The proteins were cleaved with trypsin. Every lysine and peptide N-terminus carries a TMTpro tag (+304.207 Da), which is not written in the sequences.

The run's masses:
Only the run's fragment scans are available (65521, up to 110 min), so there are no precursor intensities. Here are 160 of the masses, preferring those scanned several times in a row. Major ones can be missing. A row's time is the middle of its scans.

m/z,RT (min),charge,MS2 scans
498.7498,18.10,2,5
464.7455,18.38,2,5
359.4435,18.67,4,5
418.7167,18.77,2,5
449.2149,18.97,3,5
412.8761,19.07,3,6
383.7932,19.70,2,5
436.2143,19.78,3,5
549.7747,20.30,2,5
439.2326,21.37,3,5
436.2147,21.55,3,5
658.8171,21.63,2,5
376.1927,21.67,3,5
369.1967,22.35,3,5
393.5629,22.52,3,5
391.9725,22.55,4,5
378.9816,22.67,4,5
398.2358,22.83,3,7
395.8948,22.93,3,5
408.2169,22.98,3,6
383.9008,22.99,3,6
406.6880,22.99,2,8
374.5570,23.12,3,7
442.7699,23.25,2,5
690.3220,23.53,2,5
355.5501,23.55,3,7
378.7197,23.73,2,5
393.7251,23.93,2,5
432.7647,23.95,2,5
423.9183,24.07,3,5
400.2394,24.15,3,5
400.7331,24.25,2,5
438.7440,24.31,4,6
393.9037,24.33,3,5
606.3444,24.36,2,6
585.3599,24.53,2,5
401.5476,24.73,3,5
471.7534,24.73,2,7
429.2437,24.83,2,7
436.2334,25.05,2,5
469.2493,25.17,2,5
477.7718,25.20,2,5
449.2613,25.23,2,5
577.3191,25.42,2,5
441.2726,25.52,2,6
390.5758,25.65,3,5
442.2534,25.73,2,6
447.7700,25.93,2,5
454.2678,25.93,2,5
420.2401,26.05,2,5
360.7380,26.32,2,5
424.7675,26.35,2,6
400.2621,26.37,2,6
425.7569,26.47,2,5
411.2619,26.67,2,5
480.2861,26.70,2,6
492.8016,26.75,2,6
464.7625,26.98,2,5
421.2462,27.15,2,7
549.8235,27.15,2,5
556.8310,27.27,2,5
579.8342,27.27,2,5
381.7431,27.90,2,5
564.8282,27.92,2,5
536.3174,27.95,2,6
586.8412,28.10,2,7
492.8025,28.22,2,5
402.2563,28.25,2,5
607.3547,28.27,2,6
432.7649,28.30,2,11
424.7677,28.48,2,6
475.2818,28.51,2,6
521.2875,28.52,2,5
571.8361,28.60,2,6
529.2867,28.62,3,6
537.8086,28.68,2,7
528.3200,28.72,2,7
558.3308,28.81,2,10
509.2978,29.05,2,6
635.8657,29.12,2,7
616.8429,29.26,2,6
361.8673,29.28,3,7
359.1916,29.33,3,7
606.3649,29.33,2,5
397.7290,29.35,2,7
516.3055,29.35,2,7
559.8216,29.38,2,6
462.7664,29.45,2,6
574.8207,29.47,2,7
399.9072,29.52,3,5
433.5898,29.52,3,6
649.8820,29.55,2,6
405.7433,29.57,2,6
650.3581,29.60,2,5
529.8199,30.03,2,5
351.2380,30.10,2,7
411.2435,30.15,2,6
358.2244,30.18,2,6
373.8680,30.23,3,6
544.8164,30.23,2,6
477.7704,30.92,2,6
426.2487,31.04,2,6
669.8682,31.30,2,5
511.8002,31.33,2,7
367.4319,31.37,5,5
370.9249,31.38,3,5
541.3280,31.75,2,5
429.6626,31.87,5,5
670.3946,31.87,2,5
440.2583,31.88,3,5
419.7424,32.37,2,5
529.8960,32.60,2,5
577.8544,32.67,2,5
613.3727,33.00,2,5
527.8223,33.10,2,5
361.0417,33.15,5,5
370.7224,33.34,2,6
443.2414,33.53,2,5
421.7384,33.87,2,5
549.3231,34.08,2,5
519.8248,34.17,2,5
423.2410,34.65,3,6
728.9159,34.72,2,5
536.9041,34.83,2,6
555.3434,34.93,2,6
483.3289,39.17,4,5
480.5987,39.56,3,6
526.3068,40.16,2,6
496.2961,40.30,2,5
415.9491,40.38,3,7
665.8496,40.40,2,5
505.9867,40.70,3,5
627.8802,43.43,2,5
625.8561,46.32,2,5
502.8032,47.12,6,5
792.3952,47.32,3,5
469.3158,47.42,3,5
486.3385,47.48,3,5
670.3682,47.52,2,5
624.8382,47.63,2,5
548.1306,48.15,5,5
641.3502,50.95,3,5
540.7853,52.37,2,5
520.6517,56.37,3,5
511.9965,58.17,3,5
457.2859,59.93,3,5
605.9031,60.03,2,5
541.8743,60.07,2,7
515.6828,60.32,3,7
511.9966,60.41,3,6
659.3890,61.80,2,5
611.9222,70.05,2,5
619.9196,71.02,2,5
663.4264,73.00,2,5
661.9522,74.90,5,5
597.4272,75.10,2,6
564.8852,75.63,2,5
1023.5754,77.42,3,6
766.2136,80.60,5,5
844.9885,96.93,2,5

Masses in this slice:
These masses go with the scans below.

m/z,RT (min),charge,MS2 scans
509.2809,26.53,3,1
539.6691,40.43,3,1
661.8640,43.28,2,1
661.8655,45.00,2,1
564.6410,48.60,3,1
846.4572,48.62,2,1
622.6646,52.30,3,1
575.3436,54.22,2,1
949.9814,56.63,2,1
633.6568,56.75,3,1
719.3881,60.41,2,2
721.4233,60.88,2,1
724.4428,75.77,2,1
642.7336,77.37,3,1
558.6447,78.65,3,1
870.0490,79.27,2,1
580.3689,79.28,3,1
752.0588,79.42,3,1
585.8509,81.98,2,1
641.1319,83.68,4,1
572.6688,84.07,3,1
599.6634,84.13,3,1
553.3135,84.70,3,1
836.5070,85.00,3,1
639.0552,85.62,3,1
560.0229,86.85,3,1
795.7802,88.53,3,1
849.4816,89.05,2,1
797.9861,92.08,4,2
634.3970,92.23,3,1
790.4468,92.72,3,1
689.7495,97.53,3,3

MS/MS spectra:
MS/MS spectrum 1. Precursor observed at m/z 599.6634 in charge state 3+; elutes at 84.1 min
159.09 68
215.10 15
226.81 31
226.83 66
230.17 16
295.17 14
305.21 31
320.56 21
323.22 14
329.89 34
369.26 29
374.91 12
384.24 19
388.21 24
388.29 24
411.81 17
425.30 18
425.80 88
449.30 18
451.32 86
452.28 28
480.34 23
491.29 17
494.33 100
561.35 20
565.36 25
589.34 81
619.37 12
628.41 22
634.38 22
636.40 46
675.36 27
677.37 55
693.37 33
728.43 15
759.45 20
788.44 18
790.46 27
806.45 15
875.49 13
Ion assignments:
y1 451.32
b2 589.34
W immonium 159.09
cleaved tag 305.21
b1 452.28
y2 565.36
b3++ 388.21
a2 561.35
y3 728.43
b2++ 295.17
y4 875.49
Best candidate: FHWFFYNK
Confidence: probable

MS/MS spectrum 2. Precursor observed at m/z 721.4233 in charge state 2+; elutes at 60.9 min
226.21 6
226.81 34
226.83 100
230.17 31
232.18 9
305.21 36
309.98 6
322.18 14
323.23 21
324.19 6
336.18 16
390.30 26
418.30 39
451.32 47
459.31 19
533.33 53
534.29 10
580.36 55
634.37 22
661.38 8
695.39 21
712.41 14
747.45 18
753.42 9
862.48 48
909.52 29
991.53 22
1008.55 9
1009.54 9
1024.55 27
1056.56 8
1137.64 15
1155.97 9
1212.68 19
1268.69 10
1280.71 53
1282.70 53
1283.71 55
Ion assignments:
y2 580.36
b2 533.33
b5 862.48
y1 451.32
b1 418.30
cleaved tag 305.21
y5 909.52
y6 1024.55
a1 390.30
b6 991.53
b3 634.37
y3 695.39
b4 747.45
precursor-H2O++ 712.41
Best candidate: LDTLDEK
Confidence: probable

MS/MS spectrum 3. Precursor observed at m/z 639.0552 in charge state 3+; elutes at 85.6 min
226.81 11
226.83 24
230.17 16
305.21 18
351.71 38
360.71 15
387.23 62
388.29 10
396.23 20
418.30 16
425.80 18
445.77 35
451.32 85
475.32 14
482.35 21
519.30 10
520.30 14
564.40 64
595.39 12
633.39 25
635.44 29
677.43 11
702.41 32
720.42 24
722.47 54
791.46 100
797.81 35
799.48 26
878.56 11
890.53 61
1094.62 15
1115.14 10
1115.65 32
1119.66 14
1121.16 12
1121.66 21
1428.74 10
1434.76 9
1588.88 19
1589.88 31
Ion assignments:
b6 791.46
y1 451.32
y2 564.40
b7 890.53
y4 722.47
b5-H2O 702.41
y3 635.44
b4 633.39
b5 720.42
cleaved tag 305.21
b9 1094.62
b3 520.30
y6 878.56
Best candidate: ASGLSAVFGVSALK
Confidence: confident

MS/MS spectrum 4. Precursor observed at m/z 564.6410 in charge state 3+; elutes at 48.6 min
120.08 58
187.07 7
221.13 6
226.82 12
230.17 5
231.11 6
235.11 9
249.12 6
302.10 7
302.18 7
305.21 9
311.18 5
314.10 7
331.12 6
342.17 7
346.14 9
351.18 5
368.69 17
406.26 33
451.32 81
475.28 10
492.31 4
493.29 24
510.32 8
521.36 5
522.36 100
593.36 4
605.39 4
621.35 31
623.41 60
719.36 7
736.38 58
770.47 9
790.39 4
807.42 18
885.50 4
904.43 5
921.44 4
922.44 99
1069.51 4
Ion assignments:
y2 522.36
b6 922.44
y1 451.32
y3 623.41
F immonium 120.08
b4 736.38
b1 406.26
b3 621.35
b2 493.29
b5 807.42
b2-H2O 475.28
cleaved tag 305.21
y4 770.47
int. DA 187.07
b4-NH3 719.36
int. DAD 302.10
int. FT 249.12
int. FT-H2O 231.11
int. SQD 331.12
int. FT-CO 221.13
b6-H2O 904.43
b7 1069.51
y5 885.50
y3-H2O 605.39
b5-NH3 790.39
a3 593.36
Best candidate: TSQDADFTAK
Confidence: confident

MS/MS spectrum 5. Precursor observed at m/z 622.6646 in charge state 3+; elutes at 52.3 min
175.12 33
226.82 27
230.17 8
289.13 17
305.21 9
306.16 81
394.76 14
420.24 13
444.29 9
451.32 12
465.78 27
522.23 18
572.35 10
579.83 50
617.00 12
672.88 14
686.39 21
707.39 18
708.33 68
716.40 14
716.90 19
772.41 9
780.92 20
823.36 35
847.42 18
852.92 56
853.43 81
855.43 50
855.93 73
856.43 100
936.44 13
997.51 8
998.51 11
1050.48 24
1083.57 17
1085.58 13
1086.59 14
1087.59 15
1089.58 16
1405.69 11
Ion assignments:
y2 306.16
y6 708.33
b7++ 579.83
y7 823.36
y1 175.12
b5++ 465.78
y9 1050.48
b3-NH3 686.39
b11++ 780.92
b10++ 13C 716.90
b10-H2O++ 707.39
y4 522.23
y2-NH3 289.13
b10++ 716.40
b9++ 672.88
y8 936.44
b2-NH3 572.35
cleaved tag 305.21
Best candidate: RQNLNIDSVSEMR
Confidence: confident

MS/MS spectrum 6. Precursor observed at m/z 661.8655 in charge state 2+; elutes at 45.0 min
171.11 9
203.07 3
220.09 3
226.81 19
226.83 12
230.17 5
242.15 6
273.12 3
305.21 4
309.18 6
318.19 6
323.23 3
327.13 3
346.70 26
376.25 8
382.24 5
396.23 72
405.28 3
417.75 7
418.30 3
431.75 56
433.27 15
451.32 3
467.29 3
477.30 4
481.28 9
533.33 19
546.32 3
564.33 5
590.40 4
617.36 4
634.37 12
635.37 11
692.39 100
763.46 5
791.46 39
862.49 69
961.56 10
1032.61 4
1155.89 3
Ion assignments:
b5 692.39
b7 862.49
b6 791.46
b4 635.37
b8 961.56
int. VA 171.11
b1 376.25
int. AVA 242.15
a6 763.46
b3 564.33
cleaved tag 305.21
b2 477.30
b9 1032.61
b4-H2O 617.36
b3-H2O 546.32
y2-NH3 203.07
y2 220.09
y3-H2O 273.12
Best candidate: ATSAGVAVAASN
Confidence: confident

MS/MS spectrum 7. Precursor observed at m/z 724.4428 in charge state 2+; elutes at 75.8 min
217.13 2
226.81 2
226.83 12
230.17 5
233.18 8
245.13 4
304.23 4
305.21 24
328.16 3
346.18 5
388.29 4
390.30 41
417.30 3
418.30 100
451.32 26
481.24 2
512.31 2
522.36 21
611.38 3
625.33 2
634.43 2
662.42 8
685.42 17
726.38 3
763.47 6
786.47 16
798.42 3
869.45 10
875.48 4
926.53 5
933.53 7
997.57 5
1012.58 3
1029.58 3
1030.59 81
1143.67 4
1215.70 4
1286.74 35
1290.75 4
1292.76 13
Ion assignments:
b1 418.30
y6 1030.59
a1 390.30
y1 451.32
cleaved tag 305.21
y2 522.36
y3 685.42
y4 786.47
b3 662.42
y5 933.53
b4 763.47
b6 997.57
int. PFT 346.18
b5 926.53
int. PF 245.13
y6-H2O 1012.58
int. PFT-H2O 328.16
a3 634.43
int. PF-CO 217.13
Best candidate: LPFTYAK
Confidence: confident

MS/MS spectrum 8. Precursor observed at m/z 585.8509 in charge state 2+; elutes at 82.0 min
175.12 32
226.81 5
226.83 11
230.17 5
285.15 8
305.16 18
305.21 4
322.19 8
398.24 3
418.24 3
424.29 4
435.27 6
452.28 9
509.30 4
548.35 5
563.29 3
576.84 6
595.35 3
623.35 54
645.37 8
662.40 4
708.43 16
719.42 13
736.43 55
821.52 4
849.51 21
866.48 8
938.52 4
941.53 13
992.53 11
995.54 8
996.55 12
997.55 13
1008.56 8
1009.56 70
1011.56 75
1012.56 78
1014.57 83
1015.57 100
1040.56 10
Ion assignments:
b4 736.43
b3 623.35
y1 175.12
b5 849.51
y2-NH3 305.16
a4 708.43
y6 719.42
b1 452.28
y5-NH3 645.37
y2 322.19
int. GNL 285.15
precursor-H2O++ 576.84
y3 435.27
y4 548.35
b2 509.30
a5 821.52
cleaved tag 305.21
y5 662.40
a1 424.29
y3-NH3 418.24
int. GNLI 398.24
a3 595.35
Best candidate: FGNLIFR
Confidence: confident

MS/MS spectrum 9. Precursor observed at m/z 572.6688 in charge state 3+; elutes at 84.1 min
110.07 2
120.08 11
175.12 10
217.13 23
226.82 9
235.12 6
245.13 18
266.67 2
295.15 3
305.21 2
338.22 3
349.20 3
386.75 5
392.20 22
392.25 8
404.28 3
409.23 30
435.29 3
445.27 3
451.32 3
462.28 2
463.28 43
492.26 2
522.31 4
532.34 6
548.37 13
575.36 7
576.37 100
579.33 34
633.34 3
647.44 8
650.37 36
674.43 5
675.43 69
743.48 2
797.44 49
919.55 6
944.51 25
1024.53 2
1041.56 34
Ion assignments:
b3 576.37
b4 675.43
y7 797.44
b2 463.28
y6 650.37
y9 1041.56
y5 579.33
y3 409.23
y8 944.51
int. PF-CO 217.13
y3-NH3 392.20
int. PF 245.13
a3 548.37
F immonium 120.08
y1 175.12
b1 392.25
a4 647.44
int. PH 235.12
b6 919.55
y4 522.31
a2 435.29
y2-NH3 295.15
b2-H2O 445.27
y6-NH3 633.34
H immonium 110.07
cleaved tag 305.21
y9-NH3 1024.53
Best candidate: SALVPFFAGIPHR
Confidence: confident

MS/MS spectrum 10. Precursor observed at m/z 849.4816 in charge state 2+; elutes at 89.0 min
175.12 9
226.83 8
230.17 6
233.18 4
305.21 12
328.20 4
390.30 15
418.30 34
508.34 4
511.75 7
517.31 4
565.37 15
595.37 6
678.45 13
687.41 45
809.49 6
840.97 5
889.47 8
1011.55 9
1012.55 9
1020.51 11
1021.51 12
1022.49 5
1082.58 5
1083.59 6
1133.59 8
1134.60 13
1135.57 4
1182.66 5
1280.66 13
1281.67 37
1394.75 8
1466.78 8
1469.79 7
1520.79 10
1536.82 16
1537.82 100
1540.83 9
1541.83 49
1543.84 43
Ion assignments:
y7 687.41
b1 418.30
a1 390.30
b2 565.37
b3 678.45
y12 1280.66
cleaved tag 305.21
y10 13C 1021.51
y10 1020.51
b6 13C 1012.55
b6 1011.55
y1 175.12
y11 1133.59
y9 889.47
b4 809.49
b7 13C 1083.59
precursor-NH3++ 840.97
b7 1082.58
y5 517.31
y3-NH3 328.20
Best candidate: LFLMSDAVTAGLR
Confidence: confident

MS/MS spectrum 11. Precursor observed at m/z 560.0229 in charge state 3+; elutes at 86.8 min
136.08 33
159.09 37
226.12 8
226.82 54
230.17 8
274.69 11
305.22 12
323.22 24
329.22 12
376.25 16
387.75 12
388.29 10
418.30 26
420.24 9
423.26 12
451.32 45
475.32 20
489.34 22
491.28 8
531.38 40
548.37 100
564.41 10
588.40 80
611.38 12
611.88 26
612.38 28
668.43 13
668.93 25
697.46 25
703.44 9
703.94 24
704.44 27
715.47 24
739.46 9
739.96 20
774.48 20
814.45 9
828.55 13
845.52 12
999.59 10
Ion assignments:
y2 548.37
b3 588.40
y1 451.32
W immonium 159.09
b4 774.48
b2 475.32
b5 845.52
cleaved tag 305.22
y2++ 274.69
b7-H2O 999.59
Best candidate: GLLWAATLPK
Confidence: probable
Lower-ranked matches: GIIWAATLPK - unlikely

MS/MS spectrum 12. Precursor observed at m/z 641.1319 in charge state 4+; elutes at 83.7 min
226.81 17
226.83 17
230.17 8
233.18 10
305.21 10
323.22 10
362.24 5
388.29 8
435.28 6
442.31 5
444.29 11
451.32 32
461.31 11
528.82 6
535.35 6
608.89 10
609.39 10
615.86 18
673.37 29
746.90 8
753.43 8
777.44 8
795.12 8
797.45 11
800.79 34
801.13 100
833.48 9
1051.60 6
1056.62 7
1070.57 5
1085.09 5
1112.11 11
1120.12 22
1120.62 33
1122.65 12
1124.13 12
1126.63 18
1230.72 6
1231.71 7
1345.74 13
Ion assignments:
y1 451.32
b9++ 673.37
b8++ 615.86
b9 1345.74
b1 461.31
y7++ 797.45
cleaved tag 305.21
y4++ 13C 609.39
y4++ 608.89
b10++ 746.90
b8 1230.72
b5++ 435.28
y3++ 535.35
y2++ 442.31
Best candidate: RPPITVFDDFWKK
Confidence: confident

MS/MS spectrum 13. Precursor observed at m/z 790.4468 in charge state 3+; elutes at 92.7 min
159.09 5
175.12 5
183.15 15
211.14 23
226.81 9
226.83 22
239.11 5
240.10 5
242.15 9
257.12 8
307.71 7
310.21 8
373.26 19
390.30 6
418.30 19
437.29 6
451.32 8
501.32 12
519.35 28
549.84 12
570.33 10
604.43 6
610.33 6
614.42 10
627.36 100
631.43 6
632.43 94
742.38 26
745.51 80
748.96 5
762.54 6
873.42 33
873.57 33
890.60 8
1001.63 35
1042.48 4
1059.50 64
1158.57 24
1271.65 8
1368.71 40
Ion assignments:
y6 627.36
b3 632.43
b4 745.51
y9 1059.50
y12 1368.71
b6 1001.63
y8 873.42
b5 873.57
b2 519.35
y7 742.38
y10 1158.57
int. PL 211.14
b1 418.30
int. PL-CO 183.15
b3-H2O 614.42
y5 570.33
int. LQ 242.15
int. QQ 257.12
y11 1271.65
int. PLV 310.21
a3 604.43
a1 390.30
y6-NH3 610.33
y1 175.12
W immonium 159.09
y9-NH3 1042.48
Best candidate: ITLLQQPLVWMDGPANLR
Confidence: confident

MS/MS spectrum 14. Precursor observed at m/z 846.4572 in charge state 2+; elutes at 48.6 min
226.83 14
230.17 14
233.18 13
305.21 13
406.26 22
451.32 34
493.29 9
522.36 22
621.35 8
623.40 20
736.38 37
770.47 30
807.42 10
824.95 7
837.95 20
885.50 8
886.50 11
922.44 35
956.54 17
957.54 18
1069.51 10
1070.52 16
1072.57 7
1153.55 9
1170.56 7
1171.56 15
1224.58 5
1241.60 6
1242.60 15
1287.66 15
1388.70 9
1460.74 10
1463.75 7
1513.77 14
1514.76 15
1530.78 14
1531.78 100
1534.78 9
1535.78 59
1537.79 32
Same neutral mass as scan 4, at another charge and at about the same time. The peaks in common include scan 4's b5, b6, b7, y1, y2, y3, y4 and y5.
Ion assignments:
b4 736.38
b6 922.44
y1 451.32
y4 770.47
y2 522.36
b1 406.26
y3 623.40
y6 13C 957.54
y6 956.54
cleaved tag 305.21
b5 807.42
b7 1069.51
b2 493.29
y5 885.50
b3 621.35
b8 1170.56
b9 1241.60
b9-NH3 1224.58
Best candidate: TSQDADFTAK
Confidence: confident

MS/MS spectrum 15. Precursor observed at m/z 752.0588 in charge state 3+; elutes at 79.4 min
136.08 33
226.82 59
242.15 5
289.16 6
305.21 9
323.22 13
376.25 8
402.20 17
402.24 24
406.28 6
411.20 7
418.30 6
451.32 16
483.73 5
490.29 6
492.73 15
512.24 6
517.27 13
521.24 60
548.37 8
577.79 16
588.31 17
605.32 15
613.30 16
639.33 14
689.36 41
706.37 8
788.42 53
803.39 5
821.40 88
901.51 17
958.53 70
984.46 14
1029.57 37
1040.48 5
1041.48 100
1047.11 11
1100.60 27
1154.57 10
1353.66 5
Ion assignments:
b7 1041.48
b5 821.40
y9 958.53
y7 788.42
y6 689.36
y10 1029.57
Y immonium 136.08
y11 1100.60
y3 402.24
y5 588.31
y8 901.51
b3 605.32
b6 984.46
y4 517.27
b8 1154.57
cleaved tag 305.21
b4 706.37
b1 376.25
y2 289.16
b2 490.29
int. GLA 242.15
b5-H2O 803.39
b11 1353.66
Best candidate: ANDTDYGLAAGIVTADLNR
Confidence: confident

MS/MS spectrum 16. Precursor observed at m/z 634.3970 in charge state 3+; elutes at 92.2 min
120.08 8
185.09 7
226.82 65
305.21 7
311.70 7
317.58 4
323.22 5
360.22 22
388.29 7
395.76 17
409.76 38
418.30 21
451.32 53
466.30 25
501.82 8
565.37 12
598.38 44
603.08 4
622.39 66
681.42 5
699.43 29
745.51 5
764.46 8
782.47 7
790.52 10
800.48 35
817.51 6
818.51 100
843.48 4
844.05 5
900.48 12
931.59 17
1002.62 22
Ion assignments:
b5 818.51
b3 622.39
y1 451.32
y2 598.38
y4 800.48
y3 699.43
b7 1002.62
b1 418.30
b6 931.59
b2 565.37
F immonium 120.08
cleaved tag 305.21
y4-H2O 782.47
y3-H2O 681.42
Best candidate: IFGPVLAVTTFK
Confidence: confident

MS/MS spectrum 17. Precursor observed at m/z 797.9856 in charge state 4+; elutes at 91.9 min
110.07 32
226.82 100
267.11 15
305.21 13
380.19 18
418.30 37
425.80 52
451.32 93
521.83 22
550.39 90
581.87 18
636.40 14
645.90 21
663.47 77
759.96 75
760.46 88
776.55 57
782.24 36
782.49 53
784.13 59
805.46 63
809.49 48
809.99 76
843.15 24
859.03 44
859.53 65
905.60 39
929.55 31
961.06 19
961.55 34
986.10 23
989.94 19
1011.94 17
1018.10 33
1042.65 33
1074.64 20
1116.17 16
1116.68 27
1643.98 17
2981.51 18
Ion assignments:
y1 451.32
y2 550.39
b8++ 13C 760.46
y3 663.47
b9++ 13C 809.99
b8++ 759.96
b10++ 13C 859.53
y4 776.55
b2++ 425.80
b9++ 809.49
b10++ 859.03
y5 905.60
b1 418.30
b12++ 13C 961.55
y6 1042.65
H immonium 110.07
y6++ 521.83
b6++ 645.90
b12++ 961.06
int. LHE 380.19
b5++ 581.87
int. HE 267.11
cleaved tag 305.21
Best candidate: IKPSQQLDVVM(ox)GLLHEIIVK
Confidence: confident

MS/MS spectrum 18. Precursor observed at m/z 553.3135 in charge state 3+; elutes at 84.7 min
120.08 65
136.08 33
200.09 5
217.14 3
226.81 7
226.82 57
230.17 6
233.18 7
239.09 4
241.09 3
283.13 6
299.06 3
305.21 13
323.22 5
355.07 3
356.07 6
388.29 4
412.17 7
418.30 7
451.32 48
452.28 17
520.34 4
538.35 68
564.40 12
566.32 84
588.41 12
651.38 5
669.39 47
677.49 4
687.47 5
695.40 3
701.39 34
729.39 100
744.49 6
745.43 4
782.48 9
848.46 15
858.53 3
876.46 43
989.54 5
Ion assignments:
b3 729.39
b2 566.32
y2 538.35
F immonium 120.08
y1 451.32
y3 669.39
b4 876.46
a3 701.39
Y immonium 136.08
b1 452.28
a4 848.46
cleaved tag 305.21
y4 782.48
b5 989.54
y3-H2O 651.38
y2-H2O 520.34
Best candidate: FNYFIMSK
Confidence: confident

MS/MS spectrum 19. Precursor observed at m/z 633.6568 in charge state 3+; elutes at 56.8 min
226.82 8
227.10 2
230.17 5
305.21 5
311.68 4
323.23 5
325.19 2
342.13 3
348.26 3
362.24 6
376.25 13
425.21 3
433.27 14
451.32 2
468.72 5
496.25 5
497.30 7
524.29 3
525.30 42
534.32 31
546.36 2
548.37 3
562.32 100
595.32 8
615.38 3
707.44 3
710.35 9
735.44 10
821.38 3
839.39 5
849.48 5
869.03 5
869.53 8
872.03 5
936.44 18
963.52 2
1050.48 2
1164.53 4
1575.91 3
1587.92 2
Ion assignments:
b2 525.30
y8 936.44
b4 735.44
y6 710.35
y5 595.32
a2 497.30
b1 362.24
y7 839.39
y8++ 468.72
b5 849.48
y4 496.25
cleaved tag 305.21
y10 1164.53
y7-H2O 821.38
a4 707.44
int. PED 342.13
y3 425.21
b6 963.52
int. PIN 325.19
y9 1050.48
Best candidate: GYPINNPEDVAYSR
Confidence: confident

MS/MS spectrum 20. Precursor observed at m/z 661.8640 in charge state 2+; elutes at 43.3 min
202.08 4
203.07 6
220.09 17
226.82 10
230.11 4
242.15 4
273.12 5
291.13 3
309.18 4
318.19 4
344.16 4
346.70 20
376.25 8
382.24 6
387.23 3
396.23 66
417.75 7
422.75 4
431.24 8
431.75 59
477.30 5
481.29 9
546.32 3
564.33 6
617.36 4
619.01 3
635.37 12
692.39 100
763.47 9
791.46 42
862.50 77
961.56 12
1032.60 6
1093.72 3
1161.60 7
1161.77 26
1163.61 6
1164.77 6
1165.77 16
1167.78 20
Same precursor as scan 6, but 2 min earlier. Shared peaks include scan 6's b3, b4, b5, b6, b7, b8, b9 and y2.
Ion assignments:
b5 692.39
b7 862.50
b6 791.46
y2 220.09
b4 635.37
b8 961.56
a6 763.47
b1 376.25
b9 1032.60
y2-NH3 203.07
b3 564.33
b2 477.30
y3-H2O 273.12
int. AVA 242.15
int. AAS 230.11
y2-H2O 202.08
y4-H2O 344.16
b4-H2O 617.36
y3 291.13
b3-H2O 546.32
Best candidate: ATSAGVAVAASN
Confidence: confident

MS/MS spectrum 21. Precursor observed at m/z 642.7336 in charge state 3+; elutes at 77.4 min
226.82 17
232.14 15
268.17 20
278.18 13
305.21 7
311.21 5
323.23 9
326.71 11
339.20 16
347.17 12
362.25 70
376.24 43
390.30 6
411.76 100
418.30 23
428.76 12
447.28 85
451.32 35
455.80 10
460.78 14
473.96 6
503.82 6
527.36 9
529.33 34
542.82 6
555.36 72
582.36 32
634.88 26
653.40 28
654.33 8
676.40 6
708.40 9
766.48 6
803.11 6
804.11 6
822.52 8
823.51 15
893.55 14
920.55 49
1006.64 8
Ion assignments:
b5++ 411.76
b6++ 447.28
b2 555.36
y6 920.55
b4++ 376.24
y1 451.32
y2 582.36
y3 653.40
b1 418.30
int. PVA 268.17
int. PVAA 339.20
y5 823.51
b6 893.55
y6++ 460.78
b2++ 278.18
b3++ 326.71
a2 527.36
b5 822.52
b7 1006.64
cleaved tag 305.21
y4 766.48
b7++ 503.82
a1 390.30
Best candidate: LHPVAALPGLAMK
Confidence: confident

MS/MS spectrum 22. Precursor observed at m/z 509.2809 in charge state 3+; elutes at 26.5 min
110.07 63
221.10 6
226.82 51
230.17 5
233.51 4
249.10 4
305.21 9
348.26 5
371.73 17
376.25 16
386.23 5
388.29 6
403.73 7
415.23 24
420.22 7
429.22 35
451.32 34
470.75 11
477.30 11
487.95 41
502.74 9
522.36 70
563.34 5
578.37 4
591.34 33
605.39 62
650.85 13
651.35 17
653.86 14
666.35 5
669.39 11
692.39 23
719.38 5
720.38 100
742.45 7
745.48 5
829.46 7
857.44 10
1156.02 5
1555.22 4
Ion assignments:
b4 720.38
y2 522.36
H immonium 110.07
y3-CH4SO 605.39
precursor-CH4SO+++ 487.95
b5++ 429.22
y1 451.32
b3 591.34
a4 692.39
y4-CH4SO++ 371.73
b1 376.25
y3 669.39
b2 477.30
b5 857.44
b6++ 502.74
cleaved tag 305.21
y4++ 403.73
b5-H2O++ 420.22
y4-CH4SO 742.45
a3 563.34
a1 348.26
Best candidate: ATNEHM(ox)AK
Confidence: confident

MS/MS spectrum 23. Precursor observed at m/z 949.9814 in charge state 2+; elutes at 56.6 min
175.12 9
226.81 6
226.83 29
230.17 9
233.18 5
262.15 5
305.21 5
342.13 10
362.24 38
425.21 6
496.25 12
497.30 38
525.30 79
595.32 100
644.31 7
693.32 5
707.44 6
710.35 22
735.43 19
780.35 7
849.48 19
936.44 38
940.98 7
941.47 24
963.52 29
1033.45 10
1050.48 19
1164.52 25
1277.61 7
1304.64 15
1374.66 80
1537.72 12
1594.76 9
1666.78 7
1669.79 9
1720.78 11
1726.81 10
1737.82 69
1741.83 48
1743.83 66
The same neutral mass as scan 19, in a different charge state and at about the same time. Recurring here: that scan's b6, y3, y4, y5, y6, y8, y9 and y10.
Ion assignments:
y5 595.32
y12 1374.66
b2 525.30
b1 362.24
y8 936.44
a2 497.30
b6 963.52
y10 1164.52
precursor-NH3++ 941.47
y6 710.35
y9 1050.48
b4 735.43
b5 849.48
b9 1304.64
y4 496.25
y13 1537.72
y9-NH3 1033.45
int. PED 342.13
y1 175.12
precursor-H2O++ 940.98
y11 1277.61
a4 707.44
y3 425.21
y2 262.15
cleaved tag 305.21
y6-NH3 693.32
Best candidate: GYPINNPEDVAYSR
Confidence: confident

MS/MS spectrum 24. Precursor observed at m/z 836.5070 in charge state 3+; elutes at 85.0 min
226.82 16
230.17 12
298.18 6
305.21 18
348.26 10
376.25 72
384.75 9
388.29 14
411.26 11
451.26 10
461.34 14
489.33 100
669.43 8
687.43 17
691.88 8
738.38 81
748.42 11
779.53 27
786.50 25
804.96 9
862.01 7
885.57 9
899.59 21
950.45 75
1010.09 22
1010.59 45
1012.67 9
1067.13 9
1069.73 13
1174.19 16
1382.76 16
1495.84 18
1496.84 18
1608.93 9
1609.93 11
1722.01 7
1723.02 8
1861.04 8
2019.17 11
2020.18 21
Ion assignments:
b2 489.33
y6 738.38
y8 950.45
b1 376.25
y15++ 13C 1010.59
b9++ 779.53
b5 786.50
y15++ 1010.09
b6 899.59
y15 13C 2020.18
cleaved tag 305.21
y10 13C 1496.84
y10 1495.84
b4 687.43
y9 1382.76
a2 461.34
y11 13C 1609.93
y15 2019.17
int. IPTV 411.26
y10++ 748.42
a1 348.26
y3 451.26
b7 1012.67
b11++ 885.57
y11++ 804.96
y11 1608.93
y12 13C 1723.02
b4-H2O 669.43
y9++ 691.88
y12 1722.01
int. PTV 298.18
Best candidate: AIPTVLILKPDGTELYR
Confidence: confident

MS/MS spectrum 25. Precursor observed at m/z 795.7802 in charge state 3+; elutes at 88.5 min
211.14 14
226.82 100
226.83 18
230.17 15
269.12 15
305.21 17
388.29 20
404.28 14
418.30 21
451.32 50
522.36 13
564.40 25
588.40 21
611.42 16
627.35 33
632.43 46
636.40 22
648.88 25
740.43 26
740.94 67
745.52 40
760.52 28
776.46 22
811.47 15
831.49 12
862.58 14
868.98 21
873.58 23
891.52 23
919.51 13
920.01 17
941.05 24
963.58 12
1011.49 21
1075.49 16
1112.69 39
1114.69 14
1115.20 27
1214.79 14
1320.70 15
Against scan 13, this peptide measures about 16.00 Da heavier. Shared peaks include scan 13's b1, b3, b4, b5 and y6. Shifted by that mass: that scan's y9 to 1075.49.
Ion assignments:
b3 632.43
b4 745.52
y6 627.35
b5 873.58
b1 418.30
cleaved tag 305.21
y9 1075.49
y12-CH4SO 1320.70
Best candidate: ITLLQQPLVWM(ox)DGPANLR
Confidence: probable

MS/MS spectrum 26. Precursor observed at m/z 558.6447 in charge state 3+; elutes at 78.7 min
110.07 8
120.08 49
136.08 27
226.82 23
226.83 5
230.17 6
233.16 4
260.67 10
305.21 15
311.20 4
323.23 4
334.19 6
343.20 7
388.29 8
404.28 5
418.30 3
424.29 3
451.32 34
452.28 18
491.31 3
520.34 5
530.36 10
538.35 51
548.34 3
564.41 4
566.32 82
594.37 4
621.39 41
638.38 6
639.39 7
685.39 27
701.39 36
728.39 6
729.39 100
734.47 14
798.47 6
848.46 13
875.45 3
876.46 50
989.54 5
Compared with scan 18, this peptide measures about 15.99 Da heavier. Shared peaks include that scan's b1, b2, b3, b4, b5, y1 and y2. Moved by the same mass: that scan's y3 to 685.39, y4 to 798.47.
Ion assignments:
b3 729.39
b2 566.32
y2 538.35
b4 876.46
F immonium 120.08
y3-CH4SO 621.39
a3 701.39
y1 451.32
y3 685.39
Y immonium 136.08
b1 452.28
cleaved tag 305.21
y4-CH4SO 734.47
a4 848.46
y2-H2O++ 260.67
y3++ 343.20
y4 798.47
y3-H2O++ 334.19
b5 989.54
y2-H2O 520.34
y3-CH4SO++ 311.20
a1 424.29
Best candidate: FNYFIM(ox)SK
Confidence: confident

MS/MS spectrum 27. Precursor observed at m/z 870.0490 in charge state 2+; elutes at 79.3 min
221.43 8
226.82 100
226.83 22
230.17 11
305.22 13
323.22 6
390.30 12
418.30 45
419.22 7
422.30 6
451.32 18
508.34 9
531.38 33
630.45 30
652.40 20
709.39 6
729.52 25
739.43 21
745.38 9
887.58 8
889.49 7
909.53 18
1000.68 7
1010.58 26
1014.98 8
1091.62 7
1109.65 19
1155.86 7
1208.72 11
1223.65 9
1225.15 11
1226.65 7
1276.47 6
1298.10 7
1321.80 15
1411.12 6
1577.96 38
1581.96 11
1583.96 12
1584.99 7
Ion assignments:
b1 418.30
b2 531.38
b3 630.45
y8 1010.58
b4 729.52
y5 739.43
y4 652.40
y9 1109.65
y7 909.53
y1 451.32
y11 1321.80
cleaved tag 305.22
a1 390.30
y10 1208.72
y2 508.34
b7 1000.68
Best candidate: LIVVTGLSGSGK
Confidence: confident

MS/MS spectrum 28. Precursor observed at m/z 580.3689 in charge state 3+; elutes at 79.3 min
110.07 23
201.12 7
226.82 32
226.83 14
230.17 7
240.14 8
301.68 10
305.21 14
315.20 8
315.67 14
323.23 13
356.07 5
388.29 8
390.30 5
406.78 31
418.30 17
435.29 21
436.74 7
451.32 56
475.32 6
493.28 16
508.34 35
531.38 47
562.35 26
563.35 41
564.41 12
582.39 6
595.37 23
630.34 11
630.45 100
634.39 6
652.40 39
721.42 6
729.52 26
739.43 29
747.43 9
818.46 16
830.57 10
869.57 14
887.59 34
The same neutral mass as scan 27, in a different charge state and at about the same time. Shared peaks include that scan's b1, b2, b3, b4, y1, y2, y4 and y5.
Ion assignments:
b3 630.45
y1 451.32
b2 531.38
y4 652.40
y2 508.34
b6 887.59
y5 739.43
b4 729.52
y3 595.37
b1 418.30
b6-H2O 869.57
cleaved tag 305.21
b5 830.57
int. VT 201.12
y5-H2O 721.42
y4-H2O 634.39
a1 390.30
Best candidate: LIVVTGLSGSGK
Confidence: confident

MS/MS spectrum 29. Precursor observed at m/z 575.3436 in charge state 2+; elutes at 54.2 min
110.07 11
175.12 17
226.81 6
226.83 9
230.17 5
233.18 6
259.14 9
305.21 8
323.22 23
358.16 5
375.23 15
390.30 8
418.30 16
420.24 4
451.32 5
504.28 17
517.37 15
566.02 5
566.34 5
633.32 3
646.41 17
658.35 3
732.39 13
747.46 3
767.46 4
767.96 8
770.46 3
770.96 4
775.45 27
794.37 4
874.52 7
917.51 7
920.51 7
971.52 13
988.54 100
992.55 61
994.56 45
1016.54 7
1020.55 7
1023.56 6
Ion assignments:
b4 775.45
y1 175.12
y4 504.28
b3 646.41
b1 418.30
y3 375.23
b2 517.37
y6 732.39
y2-NH3 259.14
a1 390.30
cleaved tag 305.21
b5 874.52
precursor-H2O++ 566.34
int. VEE 358.16
y5 633.32
a4 747.46
Best candidate: IVEEVTR
Confidence: confident

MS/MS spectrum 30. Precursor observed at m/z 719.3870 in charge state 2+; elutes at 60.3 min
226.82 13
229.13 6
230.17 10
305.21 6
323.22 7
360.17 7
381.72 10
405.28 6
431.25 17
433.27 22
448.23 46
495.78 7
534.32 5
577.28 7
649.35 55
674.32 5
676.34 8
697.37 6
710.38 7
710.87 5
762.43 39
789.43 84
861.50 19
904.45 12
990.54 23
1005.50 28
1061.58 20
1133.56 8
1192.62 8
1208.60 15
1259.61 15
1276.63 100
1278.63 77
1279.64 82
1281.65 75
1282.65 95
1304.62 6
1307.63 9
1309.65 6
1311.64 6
Ion assignments:
y7 789.43
b3 649.35
y4 448.23
b4 762.43
y9 1005.50
b6 990.54
b1 433.27
b7 1061.58
b5 861.50
y8 904.45
y6 676.34
b8 1192.62
y3-NH3 360.17
y5 577.28
precursor-H2O++ 710.38
cleaved tag 305.21
a1 405.28
y2-NH3 229.13
precursor-NH3++ 710.87
b2 534.32
Best candidate: QTDLVEAMAR
Confidence: confident

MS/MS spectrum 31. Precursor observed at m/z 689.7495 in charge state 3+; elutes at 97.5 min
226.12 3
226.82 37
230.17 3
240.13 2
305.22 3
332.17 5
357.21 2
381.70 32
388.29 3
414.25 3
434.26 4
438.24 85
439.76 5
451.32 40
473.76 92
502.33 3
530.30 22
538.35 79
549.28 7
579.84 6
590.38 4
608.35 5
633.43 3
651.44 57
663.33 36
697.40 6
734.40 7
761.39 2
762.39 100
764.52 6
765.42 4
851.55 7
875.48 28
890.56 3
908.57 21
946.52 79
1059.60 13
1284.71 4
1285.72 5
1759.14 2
Ion assignments:
b4 762.39
y2 538.35
b6 946.52
y3 651.44
y1 451.32
b3 663.33
b5 875.48
y6 908.57
b7 1059.60
b2 549.28
y5 851.55
a4 734.40
y4 764.52
b10-H2O 13C 1285.72
b10-H2O 1284.71
b1 434.26
cleaved tag 305.22
y6-H2O 890.56
y3-H2O 633.43
int. IVGS 357.21
Best candidate: EDNVIAIVGSLLSK at M+1
Confidence: confident

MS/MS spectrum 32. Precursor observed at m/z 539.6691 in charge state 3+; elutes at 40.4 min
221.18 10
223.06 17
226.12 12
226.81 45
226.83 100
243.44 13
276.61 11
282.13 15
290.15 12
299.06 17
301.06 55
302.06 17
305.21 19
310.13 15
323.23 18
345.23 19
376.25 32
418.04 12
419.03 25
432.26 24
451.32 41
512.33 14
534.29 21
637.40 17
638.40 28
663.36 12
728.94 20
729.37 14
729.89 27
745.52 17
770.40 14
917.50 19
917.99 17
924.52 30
Ion assignments: nothing assigned
Best candidate: unidentified

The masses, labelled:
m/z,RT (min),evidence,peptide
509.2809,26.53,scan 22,ATNEHM(ox)AK
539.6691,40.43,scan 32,no label
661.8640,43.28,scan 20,ATSAGVAVAASN
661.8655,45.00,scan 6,ATSAGVAVAASN
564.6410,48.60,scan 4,TSQDADFTAK
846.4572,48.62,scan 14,TSQDADFTAK
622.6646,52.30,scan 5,RQNLNIDSVSEMR
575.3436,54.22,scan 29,IVEEVTR
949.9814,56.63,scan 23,GYPINNPEDVAYSR
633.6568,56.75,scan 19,GYPINNPEDVAYSR
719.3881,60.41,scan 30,QTDLVEAMAR
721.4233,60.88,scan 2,LDTLDEK
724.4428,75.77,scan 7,LPFTYAK
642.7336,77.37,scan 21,LHPVAALPGLAMK
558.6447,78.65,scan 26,FNYFIM(ox)SK
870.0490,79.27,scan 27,LIVVTGLSGSGK
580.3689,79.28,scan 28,LIVVTGLSGSGK
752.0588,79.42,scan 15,ANDTDYGLAAGIVTADLNR
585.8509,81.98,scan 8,FGNLIFR
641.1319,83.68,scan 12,RPPITVFDDFWKK
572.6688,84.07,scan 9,SALVPFFAGIPHR
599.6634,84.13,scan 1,FHWFFYNK
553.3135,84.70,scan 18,FNYFIMSK
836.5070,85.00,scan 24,AIPTVLILKPDGTELYR
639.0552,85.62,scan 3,ASGLSAVFGVSALK
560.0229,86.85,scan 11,GLLWAATLPK
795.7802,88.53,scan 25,ITLLQQPLVWM(ox)DGPANLR
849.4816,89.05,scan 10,LFLMSDAVTAGLR
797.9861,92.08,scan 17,IKPSQQLDVVM(ox)GLLHEIIVK
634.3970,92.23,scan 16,IFGPVLAVTTFK
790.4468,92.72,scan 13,ITLLQQPLVWMDGPANLR
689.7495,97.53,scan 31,EDNVIAIVGSLLSK at M+1